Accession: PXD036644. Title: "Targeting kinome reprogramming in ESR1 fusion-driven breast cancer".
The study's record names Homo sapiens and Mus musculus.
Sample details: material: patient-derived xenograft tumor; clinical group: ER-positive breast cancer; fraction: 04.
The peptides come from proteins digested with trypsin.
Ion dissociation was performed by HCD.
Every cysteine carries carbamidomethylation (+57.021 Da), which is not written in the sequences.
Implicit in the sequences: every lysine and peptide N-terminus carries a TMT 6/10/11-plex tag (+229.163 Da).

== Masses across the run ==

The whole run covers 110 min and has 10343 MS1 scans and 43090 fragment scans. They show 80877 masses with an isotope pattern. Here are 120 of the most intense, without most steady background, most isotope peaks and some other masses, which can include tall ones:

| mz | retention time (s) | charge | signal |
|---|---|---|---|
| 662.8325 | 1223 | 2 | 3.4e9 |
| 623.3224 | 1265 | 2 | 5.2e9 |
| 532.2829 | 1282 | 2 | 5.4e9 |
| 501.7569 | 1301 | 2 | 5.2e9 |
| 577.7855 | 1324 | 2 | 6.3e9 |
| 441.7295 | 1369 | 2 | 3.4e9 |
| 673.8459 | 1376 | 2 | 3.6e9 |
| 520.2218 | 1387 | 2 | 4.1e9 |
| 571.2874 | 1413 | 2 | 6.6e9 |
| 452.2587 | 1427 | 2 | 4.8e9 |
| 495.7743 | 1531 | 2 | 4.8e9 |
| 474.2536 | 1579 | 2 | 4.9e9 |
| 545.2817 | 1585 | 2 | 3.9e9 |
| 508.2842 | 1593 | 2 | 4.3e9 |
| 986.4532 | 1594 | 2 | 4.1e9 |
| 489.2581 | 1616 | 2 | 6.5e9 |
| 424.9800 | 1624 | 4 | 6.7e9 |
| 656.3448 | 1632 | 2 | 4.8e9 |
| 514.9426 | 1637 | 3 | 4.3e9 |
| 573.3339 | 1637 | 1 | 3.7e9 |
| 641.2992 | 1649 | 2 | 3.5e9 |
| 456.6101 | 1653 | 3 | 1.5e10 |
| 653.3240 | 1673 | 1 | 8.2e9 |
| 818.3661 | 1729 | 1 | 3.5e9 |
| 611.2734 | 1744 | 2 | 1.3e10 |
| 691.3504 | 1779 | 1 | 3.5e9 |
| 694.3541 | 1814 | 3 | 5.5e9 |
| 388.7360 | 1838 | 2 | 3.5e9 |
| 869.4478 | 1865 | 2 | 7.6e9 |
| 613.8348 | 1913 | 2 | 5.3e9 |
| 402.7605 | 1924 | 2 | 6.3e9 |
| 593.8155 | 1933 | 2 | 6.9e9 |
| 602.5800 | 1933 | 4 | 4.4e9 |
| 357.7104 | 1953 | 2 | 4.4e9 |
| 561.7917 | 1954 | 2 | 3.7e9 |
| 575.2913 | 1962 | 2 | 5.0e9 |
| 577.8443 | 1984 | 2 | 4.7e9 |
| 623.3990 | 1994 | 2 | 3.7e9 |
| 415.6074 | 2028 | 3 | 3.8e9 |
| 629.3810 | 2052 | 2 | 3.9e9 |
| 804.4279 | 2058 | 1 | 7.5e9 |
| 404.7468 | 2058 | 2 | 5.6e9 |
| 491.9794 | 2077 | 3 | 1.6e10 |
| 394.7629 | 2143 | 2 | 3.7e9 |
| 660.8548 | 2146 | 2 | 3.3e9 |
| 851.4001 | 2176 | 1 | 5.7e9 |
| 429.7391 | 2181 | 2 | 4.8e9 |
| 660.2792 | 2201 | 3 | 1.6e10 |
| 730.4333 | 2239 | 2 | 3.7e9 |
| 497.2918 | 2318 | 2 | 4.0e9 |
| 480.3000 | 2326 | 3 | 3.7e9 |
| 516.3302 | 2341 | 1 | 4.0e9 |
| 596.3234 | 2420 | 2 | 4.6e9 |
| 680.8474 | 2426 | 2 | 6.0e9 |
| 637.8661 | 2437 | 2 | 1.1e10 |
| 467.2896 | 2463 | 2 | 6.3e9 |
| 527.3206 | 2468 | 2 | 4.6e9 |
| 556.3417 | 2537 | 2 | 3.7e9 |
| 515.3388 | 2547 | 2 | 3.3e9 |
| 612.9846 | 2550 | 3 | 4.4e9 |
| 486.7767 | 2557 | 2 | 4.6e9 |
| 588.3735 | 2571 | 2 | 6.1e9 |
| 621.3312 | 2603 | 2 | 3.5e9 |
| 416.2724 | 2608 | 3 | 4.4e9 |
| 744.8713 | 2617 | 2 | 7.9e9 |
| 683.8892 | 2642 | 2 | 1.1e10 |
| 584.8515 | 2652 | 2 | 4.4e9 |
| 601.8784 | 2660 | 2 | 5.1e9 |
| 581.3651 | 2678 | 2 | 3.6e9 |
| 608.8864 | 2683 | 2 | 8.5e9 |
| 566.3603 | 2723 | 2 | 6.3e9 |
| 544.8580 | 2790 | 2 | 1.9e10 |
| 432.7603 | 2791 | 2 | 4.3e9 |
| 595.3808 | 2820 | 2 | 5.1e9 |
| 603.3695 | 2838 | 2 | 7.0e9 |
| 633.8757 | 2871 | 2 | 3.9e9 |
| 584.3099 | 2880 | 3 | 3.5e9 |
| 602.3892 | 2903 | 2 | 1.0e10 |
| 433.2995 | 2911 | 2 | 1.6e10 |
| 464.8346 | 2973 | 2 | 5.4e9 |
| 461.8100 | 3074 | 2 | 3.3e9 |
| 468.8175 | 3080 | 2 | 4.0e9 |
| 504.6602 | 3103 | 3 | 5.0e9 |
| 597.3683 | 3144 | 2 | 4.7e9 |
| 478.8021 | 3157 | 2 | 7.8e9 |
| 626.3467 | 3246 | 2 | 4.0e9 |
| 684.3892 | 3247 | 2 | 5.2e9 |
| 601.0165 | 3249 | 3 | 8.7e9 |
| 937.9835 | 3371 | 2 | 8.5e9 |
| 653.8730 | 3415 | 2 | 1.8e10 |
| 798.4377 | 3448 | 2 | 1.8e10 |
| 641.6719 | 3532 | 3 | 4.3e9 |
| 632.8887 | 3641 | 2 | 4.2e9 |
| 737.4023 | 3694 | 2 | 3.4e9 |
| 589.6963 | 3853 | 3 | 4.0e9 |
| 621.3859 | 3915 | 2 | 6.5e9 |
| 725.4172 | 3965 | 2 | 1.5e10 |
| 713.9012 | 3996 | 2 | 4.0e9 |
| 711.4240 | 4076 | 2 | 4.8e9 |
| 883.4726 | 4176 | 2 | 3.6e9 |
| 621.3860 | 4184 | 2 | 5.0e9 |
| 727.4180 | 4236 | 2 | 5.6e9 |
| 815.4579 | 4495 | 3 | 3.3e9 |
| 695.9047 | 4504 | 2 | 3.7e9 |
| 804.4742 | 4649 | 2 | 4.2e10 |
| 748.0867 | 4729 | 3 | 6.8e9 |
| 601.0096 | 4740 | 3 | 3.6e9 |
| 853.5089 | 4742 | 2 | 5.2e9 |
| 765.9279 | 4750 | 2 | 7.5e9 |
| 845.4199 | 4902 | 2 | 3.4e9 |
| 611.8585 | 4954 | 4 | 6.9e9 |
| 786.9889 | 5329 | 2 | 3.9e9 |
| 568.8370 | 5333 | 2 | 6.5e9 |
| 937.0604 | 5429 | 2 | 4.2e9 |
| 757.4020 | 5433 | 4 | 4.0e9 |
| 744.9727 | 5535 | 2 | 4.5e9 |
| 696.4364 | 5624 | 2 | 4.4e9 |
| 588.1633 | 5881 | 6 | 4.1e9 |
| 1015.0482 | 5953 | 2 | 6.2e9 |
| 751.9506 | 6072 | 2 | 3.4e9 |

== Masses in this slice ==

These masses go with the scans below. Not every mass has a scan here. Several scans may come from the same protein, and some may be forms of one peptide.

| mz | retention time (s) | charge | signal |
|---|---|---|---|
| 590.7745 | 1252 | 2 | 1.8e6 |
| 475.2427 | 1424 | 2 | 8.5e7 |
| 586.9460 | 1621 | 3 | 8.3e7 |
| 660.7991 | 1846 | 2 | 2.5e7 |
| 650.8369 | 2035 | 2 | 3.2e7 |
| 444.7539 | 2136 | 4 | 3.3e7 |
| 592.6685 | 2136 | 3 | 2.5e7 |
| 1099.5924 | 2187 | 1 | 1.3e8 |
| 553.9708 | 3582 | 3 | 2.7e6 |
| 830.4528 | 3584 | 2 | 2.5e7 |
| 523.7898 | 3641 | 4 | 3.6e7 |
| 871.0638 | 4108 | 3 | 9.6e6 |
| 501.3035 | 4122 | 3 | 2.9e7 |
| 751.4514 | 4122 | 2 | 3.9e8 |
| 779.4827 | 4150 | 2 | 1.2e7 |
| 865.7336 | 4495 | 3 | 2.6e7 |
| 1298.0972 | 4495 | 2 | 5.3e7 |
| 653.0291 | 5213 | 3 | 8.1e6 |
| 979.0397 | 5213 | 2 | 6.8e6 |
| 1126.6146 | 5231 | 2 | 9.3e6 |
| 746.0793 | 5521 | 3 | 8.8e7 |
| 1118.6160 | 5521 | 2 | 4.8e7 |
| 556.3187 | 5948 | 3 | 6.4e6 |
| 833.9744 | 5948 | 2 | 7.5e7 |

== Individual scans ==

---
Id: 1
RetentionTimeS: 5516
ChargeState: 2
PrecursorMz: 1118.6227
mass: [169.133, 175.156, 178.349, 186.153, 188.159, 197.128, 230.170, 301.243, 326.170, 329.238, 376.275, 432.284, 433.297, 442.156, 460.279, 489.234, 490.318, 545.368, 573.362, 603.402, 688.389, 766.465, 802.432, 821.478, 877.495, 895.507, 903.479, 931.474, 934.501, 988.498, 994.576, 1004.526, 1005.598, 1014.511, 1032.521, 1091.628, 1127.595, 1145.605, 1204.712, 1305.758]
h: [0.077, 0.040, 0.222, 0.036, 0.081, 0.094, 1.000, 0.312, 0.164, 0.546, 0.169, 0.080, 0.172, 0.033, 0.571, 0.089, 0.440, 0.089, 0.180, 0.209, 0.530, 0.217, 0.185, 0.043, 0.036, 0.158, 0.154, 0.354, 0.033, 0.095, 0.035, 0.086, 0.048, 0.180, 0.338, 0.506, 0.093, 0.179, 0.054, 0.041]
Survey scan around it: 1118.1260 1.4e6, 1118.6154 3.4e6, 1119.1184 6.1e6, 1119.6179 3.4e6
Call: VMIDNETLPVEYLGGK, 90%
Source protein: Carnitine O-acetyltransferase (CRAT, P43155, Homo sapiens)
Ions assigned: [(376.275, "y1 +K"), (433.297, "y2 +G"), (490.318, "y3 +G"), (603.402, "y4 +L"), (766.465, "y5 +Y"), (895.507, "y6 +E"), (994.576, "y7 +V"), (1091.628, "y8 +P"), (1204.712, "y9 +L"), (1305.758, "y10 +T"), (329.238, "b1 +V"), (460.279, "b2 +M"), (573.362, "b3 +I"), (688.389, "b4 +D"), (802.432, "b5 +N"), (931.474, "b6 +E"), (1032.521, "b7 +T"), (1145.605, "b8 +L"), (877.495, "y6-H2O"), (1014.511, "b7-H2O"), (1127.595, "b8-H2O"), (301.243, "a1"), (432.284, "a2"), (545.368, "a3"), (903.479, "a6"), (1004.526, "a7"), (169.133, "int PV-CO"), (197.128, "int PV"), (326.170, "int PVE"), (489.234, "int PVEY"), (230.170, "cleaved tag")]

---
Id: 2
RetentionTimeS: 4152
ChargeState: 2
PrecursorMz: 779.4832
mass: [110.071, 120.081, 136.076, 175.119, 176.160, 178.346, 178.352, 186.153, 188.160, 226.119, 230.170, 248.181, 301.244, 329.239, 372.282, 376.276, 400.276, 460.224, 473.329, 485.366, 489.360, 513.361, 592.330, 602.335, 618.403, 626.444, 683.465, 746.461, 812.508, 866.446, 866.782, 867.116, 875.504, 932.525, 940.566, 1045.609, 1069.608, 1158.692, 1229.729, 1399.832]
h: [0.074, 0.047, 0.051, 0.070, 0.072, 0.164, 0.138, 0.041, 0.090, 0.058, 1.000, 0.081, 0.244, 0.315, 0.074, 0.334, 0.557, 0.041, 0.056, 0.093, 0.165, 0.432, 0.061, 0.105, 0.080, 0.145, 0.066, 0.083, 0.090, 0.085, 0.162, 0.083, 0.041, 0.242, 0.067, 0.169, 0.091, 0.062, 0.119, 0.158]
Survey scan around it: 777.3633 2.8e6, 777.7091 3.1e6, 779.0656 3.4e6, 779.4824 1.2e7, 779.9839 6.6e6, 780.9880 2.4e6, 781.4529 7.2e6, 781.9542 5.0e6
Call: VAIIGEQELK, 99%
Source protein: Histidine--tRNA ligase, cytoplasmic (Hars1, Q61035, Mus musculus)
Ions assigned: [(376.276, "y1 +K"), (489.360, "y2 +L"), (618.403, "y3 +E"), (746.461, "y4 +Q"), (875.504, "y5 +E"), (932.525, "y6 +G"), (1045.609, "y7 +I"), (1158.692, "y8 +I"), (1229.729, "y9 +A"), (329.239, "b1 +V"), (400.276, "b2 +A"), (513.361, "b3 +I"), (626.444, "b4 +I"), (683.465, "b5 +G"), (812.508, "b6 +E"), (940.566, "b7 +Q"), (1069.608, "b8 +E"), (301.244, "a1"), (372.282, "a2"), (485.366, "a3"), (230.170, "cleaved tag")]

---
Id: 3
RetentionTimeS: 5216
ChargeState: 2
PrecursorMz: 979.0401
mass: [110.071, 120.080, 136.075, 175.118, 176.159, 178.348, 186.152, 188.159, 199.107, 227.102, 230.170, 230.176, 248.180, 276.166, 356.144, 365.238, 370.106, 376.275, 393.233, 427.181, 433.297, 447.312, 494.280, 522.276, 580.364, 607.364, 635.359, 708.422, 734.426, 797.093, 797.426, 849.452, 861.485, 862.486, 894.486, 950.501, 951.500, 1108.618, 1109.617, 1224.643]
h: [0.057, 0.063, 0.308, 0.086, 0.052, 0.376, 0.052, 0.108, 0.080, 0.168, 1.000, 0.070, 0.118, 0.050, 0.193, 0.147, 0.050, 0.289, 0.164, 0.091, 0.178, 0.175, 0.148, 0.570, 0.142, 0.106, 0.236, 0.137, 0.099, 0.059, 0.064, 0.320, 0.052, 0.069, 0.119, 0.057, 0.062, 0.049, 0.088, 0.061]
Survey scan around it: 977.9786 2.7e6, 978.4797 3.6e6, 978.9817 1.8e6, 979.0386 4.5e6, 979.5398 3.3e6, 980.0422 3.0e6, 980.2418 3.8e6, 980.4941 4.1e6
Call: YEIVDTLGEGAFGK, 99%
Source protein: Dual specificity protein kinase CLK1 (CLK1, P49759, Homo sapiens) (or a close relative)
Ions assigned: [(376.275, "y1 +K"), (433.297, "y2 +G"), (580.364, "y3 +F"), (708.422, "y5 +GA"), (894.486, "y7 +GE"), (1108.618, "y9 +TL"), (393.233, "b1 +Y"), (522.276, "b2 +E"), (635.359, "b3 +I"), (734.426, "b4 +V"), (849.452, "b5 +D"), (950.501, "b6 +T"), (365.238, "a1"), (494.280, "a2"), (607.364, "a3"), (120.080, "Imm-F"), (136.075, "Imm-Y"), (230.170, "cleaved tag"), (951.500, "b6+i")]

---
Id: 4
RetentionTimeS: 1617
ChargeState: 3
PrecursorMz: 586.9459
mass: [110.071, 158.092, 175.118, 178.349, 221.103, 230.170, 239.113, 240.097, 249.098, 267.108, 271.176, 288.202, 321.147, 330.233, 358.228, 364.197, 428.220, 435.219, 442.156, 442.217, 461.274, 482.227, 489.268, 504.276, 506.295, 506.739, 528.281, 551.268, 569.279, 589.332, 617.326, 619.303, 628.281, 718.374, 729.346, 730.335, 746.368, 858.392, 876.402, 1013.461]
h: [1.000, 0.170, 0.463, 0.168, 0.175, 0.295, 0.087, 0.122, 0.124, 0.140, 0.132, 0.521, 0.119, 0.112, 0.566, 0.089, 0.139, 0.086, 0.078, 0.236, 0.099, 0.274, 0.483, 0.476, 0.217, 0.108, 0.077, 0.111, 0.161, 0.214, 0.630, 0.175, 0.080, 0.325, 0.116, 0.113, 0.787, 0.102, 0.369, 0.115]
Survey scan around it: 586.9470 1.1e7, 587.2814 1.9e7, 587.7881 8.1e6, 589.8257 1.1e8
Call: QMQEHEQDSELR, 99%
Source protein: Serine/threonine-protein kinase TAO1 (TAOK1, Q7L7X3, Homo sapiens)
Ions assigned: [(175.118, "y1 +R"), (288.202, "y2 +L"), (504.276, "y4 +SE"), (619.303, "y5 +D"), (876.402, "y7 +EQ"), (1013.461, "y8 +H"), (358.228, "b1 +Q"), (489.268, "b2 +M"), (617.326, "b3 +Q"), (746.368, "b4 +E"), (442.217, "b5^2 +H"), (506.739, "b6^2 +E"), (628.281, "b8^2 +QD"), (158.092, "y1-NH3"), (271.176, "y2-NH3"), (730.335, "y6-NH3"), (858.392, "y7-H2O"), (729.346, "b4-NH3"), (330.233, "a1"), (461.274, "a2"), (589.332, "a3"), (718.374, "a4"), (239.113, "int EH-CO"), (249.098, "int EH-H2O"), (267.108, "int EH"), (110.071, "Imm-H"), (230.170, "cleaved tag")]

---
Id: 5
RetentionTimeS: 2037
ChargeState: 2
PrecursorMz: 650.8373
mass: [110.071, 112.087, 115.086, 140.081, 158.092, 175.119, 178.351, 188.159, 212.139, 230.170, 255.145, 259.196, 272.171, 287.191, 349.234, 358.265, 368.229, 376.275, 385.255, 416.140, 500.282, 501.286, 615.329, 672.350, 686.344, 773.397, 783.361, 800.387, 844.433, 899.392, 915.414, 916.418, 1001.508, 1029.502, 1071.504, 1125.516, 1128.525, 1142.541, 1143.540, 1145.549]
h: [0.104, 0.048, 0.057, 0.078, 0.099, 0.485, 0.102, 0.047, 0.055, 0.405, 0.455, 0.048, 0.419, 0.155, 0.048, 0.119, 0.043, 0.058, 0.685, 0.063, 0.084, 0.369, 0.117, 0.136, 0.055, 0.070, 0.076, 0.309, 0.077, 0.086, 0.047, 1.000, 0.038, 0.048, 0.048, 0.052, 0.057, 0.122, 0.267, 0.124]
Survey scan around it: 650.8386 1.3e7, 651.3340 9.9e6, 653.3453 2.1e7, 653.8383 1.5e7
Call: GVDNGEDIPR, 99%
Source protein: IQ motif and SEC7 domain-containing protein 2 (IQSEC2, Q5JU85, Homo sapiens)
Ions assigned: [(175.119, "y1 +R"), (272.171, "y2 +P"), (385.255, "y3 +I"), (500.282, "y4 +D"), (686.344, "y6 +GE"), (800.387, "y7 +N"), (915.414, "y8 +D"), (287.191, "b1 +G"), (501.286, "b3 +VD"), (615.329, "b4 +N"), (672.350, "b5 +G"), (916.418, "b7 +ED"), (1029.502, "b8 +I"), (158.092, "y1-NH3"), (255.145, "y2-NH3"), (368.229, "y3-NH3"), (783.361, "y7-NH3"), (899.392, "b7-NH3"), (259.196, "a1"), (358.265, "a2"), (1001.508, "a8"), (416.140, "int DNGE"), (112.087, "Imm-R-NH3"), (230.170, "cleaved tag")]

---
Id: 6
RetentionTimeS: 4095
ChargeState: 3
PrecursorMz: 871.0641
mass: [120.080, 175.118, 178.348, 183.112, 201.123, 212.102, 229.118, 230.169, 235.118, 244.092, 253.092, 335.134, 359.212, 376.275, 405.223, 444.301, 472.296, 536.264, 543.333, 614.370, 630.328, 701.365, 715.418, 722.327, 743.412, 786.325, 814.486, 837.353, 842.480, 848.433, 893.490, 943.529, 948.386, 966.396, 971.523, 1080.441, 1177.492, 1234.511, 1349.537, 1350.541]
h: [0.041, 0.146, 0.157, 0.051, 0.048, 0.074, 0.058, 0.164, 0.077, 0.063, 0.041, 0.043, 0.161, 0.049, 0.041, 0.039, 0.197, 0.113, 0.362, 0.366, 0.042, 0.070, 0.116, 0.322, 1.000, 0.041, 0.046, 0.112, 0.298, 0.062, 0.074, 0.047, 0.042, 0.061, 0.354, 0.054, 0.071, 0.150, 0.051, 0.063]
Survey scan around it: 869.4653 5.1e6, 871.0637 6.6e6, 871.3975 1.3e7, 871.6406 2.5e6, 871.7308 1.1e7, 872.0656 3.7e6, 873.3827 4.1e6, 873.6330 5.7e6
Call: ELAAEVEVQDGPNEDGEM[+15.9949]FMR, 55% or ELAAEVEVQDGPNEDGEMFM[+15.9949]R, 35%
The doubt is over which residue is modified.
Source protein: Cytochrome c1, heme protein, mitochondrial (CYC1, P08574, Homo sapiens)
Ions assigned (first sequence): [(175.118, "y1 +R"), (786.325, "y6"), (359.212, "b1 +E"), (472.296, "b2 +L"), (543.333, "b3 +A"), (614.370, "b4 +A"), (743.412, "b5 +E"), (842.480, "b6 +V"), (971.523, "b7 +E"), (536.264, "y4-CH4SO"), (722.327, "y6-CH4SO"), (837.353, "y7-CH4SO"), (966.396, "y8-CH4SO"), (1080.441, "y9-CH4SO"), (1177.492, "y10-CH4SO"), (1234.511, "y11-CH4SO"), (1349.537, "y12-CH4SO"), (444.301, "a2"), (715.418, "a5"), (814.486, "a6"), (943.529, "a7"), (201.123, "int EV-CO"), (212.102, "int PN"), (229.118, "int EV"), (244.092, "int QD"), (120.080, "Imm-F"), (230.169, "cleaved tag"), (1350.541, "y12-CH4SO+i")]

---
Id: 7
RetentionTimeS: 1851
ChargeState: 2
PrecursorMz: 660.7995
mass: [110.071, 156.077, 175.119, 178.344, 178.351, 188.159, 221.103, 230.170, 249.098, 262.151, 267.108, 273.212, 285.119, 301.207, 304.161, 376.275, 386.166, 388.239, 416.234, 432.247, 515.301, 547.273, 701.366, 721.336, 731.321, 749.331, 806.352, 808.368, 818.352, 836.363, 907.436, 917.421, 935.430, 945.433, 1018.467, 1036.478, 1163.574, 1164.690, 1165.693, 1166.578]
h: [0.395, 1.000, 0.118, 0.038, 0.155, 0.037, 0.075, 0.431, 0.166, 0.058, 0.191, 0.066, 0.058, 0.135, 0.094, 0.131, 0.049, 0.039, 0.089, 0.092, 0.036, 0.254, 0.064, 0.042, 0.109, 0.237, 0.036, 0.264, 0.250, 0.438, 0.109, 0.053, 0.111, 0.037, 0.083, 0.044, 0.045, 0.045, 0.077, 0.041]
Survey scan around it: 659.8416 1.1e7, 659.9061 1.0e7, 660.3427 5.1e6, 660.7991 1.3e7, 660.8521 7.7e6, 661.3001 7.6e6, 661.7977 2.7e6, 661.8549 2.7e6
Call: AMDDSSVTEH, 99%
Source protein: Carnitine O-acetyltransferase (CRAT, P43155, Homo sapiens)
Ions assigned: [(156.077, "y1 +H"), (285.119, "y2 +E"), (386.166, "y3 +T"), (301.207, "b1 +A"), (432.247, "b2 +M"), (547.273, "b3 +D"), (749.331, "b5 +DS"), (836.363, "b6 +S"), (935.430, "b7 +V"), (1036.478, "b8 +T"), (267.108, "y2-H2O"), (731.321, "b5-H2O"), (818.352, "b6-H2O"), (917.421, "b7-H2O"), (1018.467, "b8-H2O"), (273.212, "a1"), (721.336, "a5"), (808.368, "a6"), (907.436, "a7"), (110.071, "Imm-H"), (230.170, "cleaved tag")]

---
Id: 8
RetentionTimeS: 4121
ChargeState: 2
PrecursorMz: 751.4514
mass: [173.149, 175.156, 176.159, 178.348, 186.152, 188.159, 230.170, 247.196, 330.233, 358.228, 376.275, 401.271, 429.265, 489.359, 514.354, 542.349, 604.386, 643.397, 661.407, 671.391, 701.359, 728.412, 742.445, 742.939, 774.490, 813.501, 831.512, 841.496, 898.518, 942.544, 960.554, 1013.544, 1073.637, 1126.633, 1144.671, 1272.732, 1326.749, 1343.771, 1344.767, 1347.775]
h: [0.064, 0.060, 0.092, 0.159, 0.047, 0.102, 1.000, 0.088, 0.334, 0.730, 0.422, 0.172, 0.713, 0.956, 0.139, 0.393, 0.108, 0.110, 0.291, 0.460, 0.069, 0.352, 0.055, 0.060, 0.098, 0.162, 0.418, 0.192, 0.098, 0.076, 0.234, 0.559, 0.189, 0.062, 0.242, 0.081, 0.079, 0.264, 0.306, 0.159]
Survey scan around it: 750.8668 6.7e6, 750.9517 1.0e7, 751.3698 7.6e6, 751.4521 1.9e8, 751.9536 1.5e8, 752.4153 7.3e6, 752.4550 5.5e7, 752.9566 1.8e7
Call: QALEGLGDLK, 99%
Source protein: a variant or close relative of Histidine--tRNA ligase, cytoplasmic (Hars1, Q61035, Mus musculus)
Ions assigned: [(376.275, "y1 +K"), (489.359, "y2 +L"), (604.386, "y3 +D"), (661.407, "y4 +G"), (774.490, "y5 +L"), (831.512, "y6 +G"), (960.554, "y7 +E"), (1073.637, "y8 +L"), (1144.671, "y9 +A"), (358.228, "b1 +Q"), (429.265, "b2 +A"), (542.349, "b3 +L"), (671.391, "b4 +E"), (728.412, "b5 +G"), (841.496, "b6 +L"), (898.518, "b7 +G"), (1013.544, "b8 +D"), (1126.633, "b9 +L"), (643.397, "y4-H2O"), (813.501, "y6-H2O"), (942.544, "y7-H2O"), (330.233, "a1"), (401.271, "a2"), (514.354, "a3"), (742.445, "prec-H2O^2"), (742.939, "prec-NH3^2"), (230.170, "cleaved tag")]

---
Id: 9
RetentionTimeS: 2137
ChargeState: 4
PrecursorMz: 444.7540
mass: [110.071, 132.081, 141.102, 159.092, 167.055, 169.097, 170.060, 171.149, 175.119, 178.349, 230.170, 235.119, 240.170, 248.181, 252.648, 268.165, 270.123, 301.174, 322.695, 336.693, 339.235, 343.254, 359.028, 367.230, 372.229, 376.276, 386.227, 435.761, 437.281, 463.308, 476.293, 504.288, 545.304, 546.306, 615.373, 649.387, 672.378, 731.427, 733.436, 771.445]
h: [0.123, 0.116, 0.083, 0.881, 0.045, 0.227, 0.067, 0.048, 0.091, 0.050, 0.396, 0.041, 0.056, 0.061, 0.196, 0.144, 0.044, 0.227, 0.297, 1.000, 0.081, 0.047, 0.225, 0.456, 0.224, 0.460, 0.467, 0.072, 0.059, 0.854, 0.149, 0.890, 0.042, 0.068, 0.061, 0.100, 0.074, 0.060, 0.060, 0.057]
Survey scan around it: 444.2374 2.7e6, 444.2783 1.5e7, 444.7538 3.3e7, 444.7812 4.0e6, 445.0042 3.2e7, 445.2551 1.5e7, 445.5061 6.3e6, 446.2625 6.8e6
Call: HHPAVVEQWSK, 99%
Source protein: Ral GTPase-activating protein subunit beta (RALGAPB, Q86X10, Homo sapiens)
Ions assigned: [(376.276, "y1 +K"), (463.308, "y2 +S"), (649.387, "y3 +W"), (367.230, "b1 +H"), (504.288, "b2 +H"), (252.648, "b2^2"), (301.174, "b3^2 +P"), (672.378, "b4 +A"), (336.693, "b4^2"), (771.445, "b5 +V"), (386.227, "b5^2"), (435.761, "b6^2 +V"), (339.235, "a1"), (476.293, "a2"), (141.102, "int PA-CO"), (169.097, "int PA"), (235.119, "int HP"), (268.165, "int PAV"), (110.071, "Imm-H"), (159.092, "Imm-W"), (230.170, "cleaved tag")]

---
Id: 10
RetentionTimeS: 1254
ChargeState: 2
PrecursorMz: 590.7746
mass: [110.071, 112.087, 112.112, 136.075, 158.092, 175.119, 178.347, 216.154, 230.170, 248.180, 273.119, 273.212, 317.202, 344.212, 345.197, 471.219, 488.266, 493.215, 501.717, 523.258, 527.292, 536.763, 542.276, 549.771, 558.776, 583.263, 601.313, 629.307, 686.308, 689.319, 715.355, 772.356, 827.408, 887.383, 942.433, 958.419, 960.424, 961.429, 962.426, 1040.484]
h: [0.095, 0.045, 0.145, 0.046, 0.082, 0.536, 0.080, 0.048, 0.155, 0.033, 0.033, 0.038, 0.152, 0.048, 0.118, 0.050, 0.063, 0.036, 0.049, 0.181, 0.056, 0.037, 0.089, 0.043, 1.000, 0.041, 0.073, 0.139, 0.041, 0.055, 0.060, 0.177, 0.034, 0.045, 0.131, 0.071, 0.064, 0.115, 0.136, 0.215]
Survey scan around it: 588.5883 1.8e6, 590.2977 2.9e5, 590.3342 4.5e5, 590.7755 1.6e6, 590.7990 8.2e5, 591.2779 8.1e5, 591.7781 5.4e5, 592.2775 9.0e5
Call: DM[+15.9949]NSPTDR, 90%
Source protein: SLIT-ROBO Rho GTPase-activating protein 1 (SRGAP1, Q7Z6B7, Homo sapiens)
Ions assigned: [(175.119, "y1 +R"), (689.319, "y6"), (345.197, "b1 +D"), (158.092, "y1-NH3"), (273.119, "y2-NH3"), (471.219, "y4-NH3"), (542.276, "b3-CH4SO"), (629.307, "b4-CH4SO"), (772.356, "b5-H2O"), (827.408, "b6-CH4SO"), (942.433, "b7-CH4SO"), (317.202, "a1"), (558.776, "prec-CH4SO^2"), (112.087, "Imm-R-NH3"), (230.170, "cleaved tag")]

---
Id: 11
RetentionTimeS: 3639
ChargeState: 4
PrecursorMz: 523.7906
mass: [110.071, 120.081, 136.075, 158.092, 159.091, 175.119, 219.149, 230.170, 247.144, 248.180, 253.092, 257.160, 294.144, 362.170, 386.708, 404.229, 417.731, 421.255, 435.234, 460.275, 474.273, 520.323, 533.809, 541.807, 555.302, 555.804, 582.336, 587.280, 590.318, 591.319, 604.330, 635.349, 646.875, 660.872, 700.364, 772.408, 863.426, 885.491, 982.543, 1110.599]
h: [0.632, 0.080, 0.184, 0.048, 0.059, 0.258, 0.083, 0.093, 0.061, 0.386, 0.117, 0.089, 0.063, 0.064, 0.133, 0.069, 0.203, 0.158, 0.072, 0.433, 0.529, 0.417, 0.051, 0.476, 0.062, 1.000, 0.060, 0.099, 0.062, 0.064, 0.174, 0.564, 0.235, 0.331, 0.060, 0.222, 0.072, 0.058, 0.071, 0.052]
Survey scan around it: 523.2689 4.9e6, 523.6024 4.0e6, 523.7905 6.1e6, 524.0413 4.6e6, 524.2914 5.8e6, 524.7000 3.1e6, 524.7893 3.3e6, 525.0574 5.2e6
Call: no peptide assigned

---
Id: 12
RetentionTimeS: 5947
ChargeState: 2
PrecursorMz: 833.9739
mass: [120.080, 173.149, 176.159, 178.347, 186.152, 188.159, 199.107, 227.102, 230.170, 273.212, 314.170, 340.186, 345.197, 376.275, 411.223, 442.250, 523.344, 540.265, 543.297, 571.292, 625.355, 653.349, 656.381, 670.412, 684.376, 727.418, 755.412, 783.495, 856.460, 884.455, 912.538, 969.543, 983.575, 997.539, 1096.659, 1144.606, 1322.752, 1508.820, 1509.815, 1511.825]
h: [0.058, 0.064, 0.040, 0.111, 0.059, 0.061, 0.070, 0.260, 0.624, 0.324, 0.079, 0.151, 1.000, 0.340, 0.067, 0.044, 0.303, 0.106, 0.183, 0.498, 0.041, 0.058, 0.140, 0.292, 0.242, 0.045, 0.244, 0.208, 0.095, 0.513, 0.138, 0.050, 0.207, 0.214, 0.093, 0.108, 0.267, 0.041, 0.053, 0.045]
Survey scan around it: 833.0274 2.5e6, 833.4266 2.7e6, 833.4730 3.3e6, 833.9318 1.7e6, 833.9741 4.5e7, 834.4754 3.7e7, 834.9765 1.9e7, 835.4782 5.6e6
Call: DPEIAELFFK, 99%
Source protein: Serine/threonine-protein kinase TAO1 (TAOK1, Q7L7X3, Homo sapiens)
Ions assigned: [(376.275, "y1 +K"), (523.344, "y2 +F"), (670.412, "y3 +F"), (783.495, "y4 +L"), (912.538, "y5 +E"), (983.575, "y6 +A"), (1096.659, "y7 +I"), (1322.752, "y9 +PE"), (345.197, "b1 +D"), (442.250, "b2 +P"), (571.292, "b3 +E"), (684.376, "b4 +I"), (755.412, "b5 +A"), (884.455, "b6 +E"), (997.539, "b7 +L"), (1144.606, "b8 +F"), (543.297, "a3"), (656.381, "a4"), (727.418, "a5"), (856.460, "a6"), (969.543, "a7"), (199.107, "int PE-CO"), (227.102, "int PE"), (314.170, "int EIA"), (340.186, "int PEI"), (411.223, "int PEIA"), (540.265, "int PEIAE"), (653.349, "int PEIAEL"), (120.080, "Imm-F"), (230.170, "cleaved tag")]

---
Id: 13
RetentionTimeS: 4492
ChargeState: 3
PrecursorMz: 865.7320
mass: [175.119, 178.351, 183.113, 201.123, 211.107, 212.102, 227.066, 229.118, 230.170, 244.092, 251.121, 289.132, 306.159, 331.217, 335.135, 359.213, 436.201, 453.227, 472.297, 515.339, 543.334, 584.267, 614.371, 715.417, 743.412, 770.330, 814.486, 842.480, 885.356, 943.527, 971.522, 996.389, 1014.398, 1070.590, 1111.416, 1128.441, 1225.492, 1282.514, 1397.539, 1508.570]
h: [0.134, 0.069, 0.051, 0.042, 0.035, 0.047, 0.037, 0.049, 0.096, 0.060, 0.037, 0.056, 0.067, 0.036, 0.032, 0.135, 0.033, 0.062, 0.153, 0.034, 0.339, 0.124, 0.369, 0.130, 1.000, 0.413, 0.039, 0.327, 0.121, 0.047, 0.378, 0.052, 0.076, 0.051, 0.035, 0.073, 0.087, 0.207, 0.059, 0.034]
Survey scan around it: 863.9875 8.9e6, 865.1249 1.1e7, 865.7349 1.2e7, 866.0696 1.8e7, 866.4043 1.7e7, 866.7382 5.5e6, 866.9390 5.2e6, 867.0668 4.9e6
Call: ELAAEVEVQDGPNEDGEMFMR, 99%
Source protein: Cytochrome c1, heme protein, mitochondrial (CYC1, P08574, Homo sapiens)
Ions assigned: [(175.119, "y1 +R"), (306.159, "y2 +M"), (453.227, "y3 +F"), (584.267, "y4 +M"), (770.330, "y6 +GE"), (885.356, "y7 +D"), (1014.398, "y8 +E"), (1128.441, "y9 +N"), (1225.492, "y10 +P"), (1282.514, "y11 +G"), (1397.539, "y12 +D"), (359.213, "b1 +E"), (472.297, "b2 +L"), (543.334, "b3 +A"), (614.371, "b4 +A"), (743.412, "b5 +E"), (842.480, "b6 +V"), (971.522, "b7 +E"), (1070.590, "b8 +V"), (289.132, "y2-NH3"), (436.201, "y3-NH3"), (996.389, "y8-H2O"), (1111.416, "y9-NH3"), (1508.570, "y13-NH3"), (331.217, "a1"), (515.339, "a3"), (715.417, "a5"), (814.486, "a6"), (943.527, "a7"), (201.123, "int EV-CO"), (211.107, "int EV-H2O"), (212.102, "int PN"), (229.118, "int EV"), (244.092, "int QD"), (230.170, "cleaved tag")]

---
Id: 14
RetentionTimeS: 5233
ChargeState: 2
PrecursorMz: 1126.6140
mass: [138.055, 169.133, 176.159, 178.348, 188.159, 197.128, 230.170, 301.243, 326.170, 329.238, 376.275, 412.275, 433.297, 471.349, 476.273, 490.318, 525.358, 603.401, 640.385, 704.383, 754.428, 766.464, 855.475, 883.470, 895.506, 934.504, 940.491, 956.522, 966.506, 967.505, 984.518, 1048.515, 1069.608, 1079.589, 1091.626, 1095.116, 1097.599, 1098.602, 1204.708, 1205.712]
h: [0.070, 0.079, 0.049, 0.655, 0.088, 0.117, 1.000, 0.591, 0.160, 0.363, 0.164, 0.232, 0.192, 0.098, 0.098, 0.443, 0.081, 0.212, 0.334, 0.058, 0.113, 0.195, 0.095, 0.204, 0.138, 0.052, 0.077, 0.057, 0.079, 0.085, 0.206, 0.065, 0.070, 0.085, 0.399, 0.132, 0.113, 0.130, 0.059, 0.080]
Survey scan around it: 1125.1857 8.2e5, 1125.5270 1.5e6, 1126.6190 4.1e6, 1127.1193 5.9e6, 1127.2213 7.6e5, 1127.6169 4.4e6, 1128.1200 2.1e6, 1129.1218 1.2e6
Against scan 1, the neutral mass is about 15.98 Da heavier. The peaks in common include that scan's y1, y2, y3, y4, y5, y6, y8 and y9. Moved by the same mass: that scan's b2 to 476.273, b4 to 704.383, b7 to 1048.515.
Call: VM[+15.9949]IDNETLPVEYLGGK, 99%
Source protein: Carnitine O-acetyltransferase (CRAT, P43155, Homo sapiens)
Ions assigned: [(376.275, "y1 +K"), (433.297, "y2 +G"), (490.318, "y3 +G"), (603.401, "y4 +L"), (766.464, "y5 +Y"), (895.506, "y6 +E"), (1091.626, "y8 +PV"), (1204.708, "y9 +L"), (329.238, "b1 +V"), (476.273, "b2 +M[+15.9949]"), (704.383, "b4 +ID"), (1048.515, "b7 +NET"), (412.275, "b2-CH4SO"), (525.358, "b3-CH4SO"), (640.385, "b4-CH4SO"), (754.428, "b5-CH4SO"), (883.470, "b6-CH4SO"), (984.518, "b7-CH4SO"), (1097.599, "b8-CH4SO"), (301.243, "a1"), (326.170, "int PVE"), (230.170, "cleaved tag"), (1098.602, "b8-CH4SO+i"), (1205.712, "y9+i")]

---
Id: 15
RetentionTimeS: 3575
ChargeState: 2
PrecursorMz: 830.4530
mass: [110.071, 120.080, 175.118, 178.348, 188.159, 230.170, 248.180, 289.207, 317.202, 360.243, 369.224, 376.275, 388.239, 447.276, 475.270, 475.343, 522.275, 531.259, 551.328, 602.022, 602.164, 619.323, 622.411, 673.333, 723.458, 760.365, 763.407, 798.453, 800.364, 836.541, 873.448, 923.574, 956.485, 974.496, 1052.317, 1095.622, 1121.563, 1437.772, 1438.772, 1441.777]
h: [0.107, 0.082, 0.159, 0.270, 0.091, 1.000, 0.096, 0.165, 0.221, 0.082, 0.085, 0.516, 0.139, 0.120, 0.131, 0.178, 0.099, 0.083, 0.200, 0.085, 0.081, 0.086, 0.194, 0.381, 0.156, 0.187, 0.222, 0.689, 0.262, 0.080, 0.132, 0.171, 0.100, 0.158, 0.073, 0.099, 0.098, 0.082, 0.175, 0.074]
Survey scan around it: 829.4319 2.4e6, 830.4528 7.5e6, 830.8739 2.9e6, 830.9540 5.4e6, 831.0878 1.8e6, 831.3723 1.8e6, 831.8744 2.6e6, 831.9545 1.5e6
Call: SASM[+15.9949]DSLTFVK, 99%
Source protein: Carnitine O-acetyltransferase (CRAT, P43155, Homo sapiens)
Ions assigned: [(376.275, "y1 +K"), (475.343, "y2 +V"), (622.411, "y3 +F"), (723.458, "y4 +T"), (836.541, "y5 +L"), (923.574, "y6 +S"), (317.202, "b1 +S"), (388.239, "b2 +A"), (475.270, "b3 +S"), (673.333, "b5-CH4SO"), (760.365, "b6-CH4SO"), (873.448, "b7-CH4SO"), (974.496, "b8-CH4SO"), (1121.563, "b9-CH4SO"), (289.207, "a1"), (360.243, "a2"), (447.276, "a3"), (798.453, "prec-CH4SO^2"), (120.080, "Imm-F"), (230.170, "cleaved tag")]

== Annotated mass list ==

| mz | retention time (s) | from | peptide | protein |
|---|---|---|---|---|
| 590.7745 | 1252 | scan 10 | DM[+15.9949]NSPTDR | SRGAP1 |
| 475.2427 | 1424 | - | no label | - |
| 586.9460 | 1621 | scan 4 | QMQEHEQDSELR | TAOK1 |
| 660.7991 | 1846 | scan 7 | AMDDSSVTEH | CRAT |
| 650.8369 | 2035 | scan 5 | GVDNGEDIPR | IQSEC2 |
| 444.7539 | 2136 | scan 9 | HHPAVVEQWSK | RALGAPB |
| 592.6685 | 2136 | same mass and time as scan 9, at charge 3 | HHPAVVEQWSK | RALGAPB |
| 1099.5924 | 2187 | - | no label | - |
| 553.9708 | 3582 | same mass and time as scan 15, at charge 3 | SASM[+15.9949]DSLTFVK | CRAT |
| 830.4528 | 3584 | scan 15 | SASM[+15.9949]DSLTFVK | CRAT |
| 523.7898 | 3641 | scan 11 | no label | - |
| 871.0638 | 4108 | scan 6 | ELAAEVEVQDGPNEDGEM[+15.9949]FMR (site uncertain) | CYC1 |
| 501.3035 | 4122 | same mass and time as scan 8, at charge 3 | QALEGLGDLK | a variant or close relative of Hars1 |
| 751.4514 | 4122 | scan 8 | QALEGLGDLK | a variant or close relative of Hars1 |
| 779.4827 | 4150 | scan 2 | VAIIGEQELK | Hars1 |
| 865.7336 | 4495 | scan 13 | ELAAEVEVQDGPNEDGEMFMR | CYC1 |
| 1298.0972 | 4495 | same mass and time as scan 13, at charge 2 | ELAAEVEVQDGPNEDGEMFMR | CYC1 |
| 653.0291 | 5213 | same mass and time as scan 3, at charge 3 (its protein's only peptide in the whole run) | YEIVDTLGEGAFGK | CLK1 (or a close relative) (rests on one peptide) |
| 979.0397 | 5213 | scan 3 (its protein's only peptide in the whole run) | YEIVDTLGEGAFGK | CLK1 (or a close relative) (rests on one peptide) |
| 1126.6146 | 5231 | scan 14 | VM[+15.9949]IDNETLPVEYLGGK | CRAT |
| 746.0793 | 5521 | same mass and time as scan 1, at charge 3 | VMIDNETLPVEYLGGK | CRAT |
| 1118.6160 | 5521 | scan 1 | VMIDNETLPVEYLGGK | CRAT |
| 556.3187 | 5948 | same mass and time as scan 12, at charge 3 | DPEIAELFFK | TAOK1 |
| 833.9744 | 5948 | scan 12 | DPEIAELFFK | TAOK1 |

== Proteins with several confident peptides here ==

- Scans 1, 7, 14 and 15: 3 peptides of Carnitine O-acetyltransferase (CRAT, P43155, Homo sapiens). These scans cover residues 151-166 and 470-490 of its 626 residues.
- Scans 2 and 8: 2 peptides of Histidine--tRNA ligase, cytoplasmic (Hars1, Q61035, Mus musculus) or of its close relatives.
- Scans 4 and 12: 2 peptides of Serine/threonine-protein kinase TAO1 (TAOK1, Q7L7X3, Homo sapiens). These scans cover residues 12-21 and 450-461 of its 1001 residues.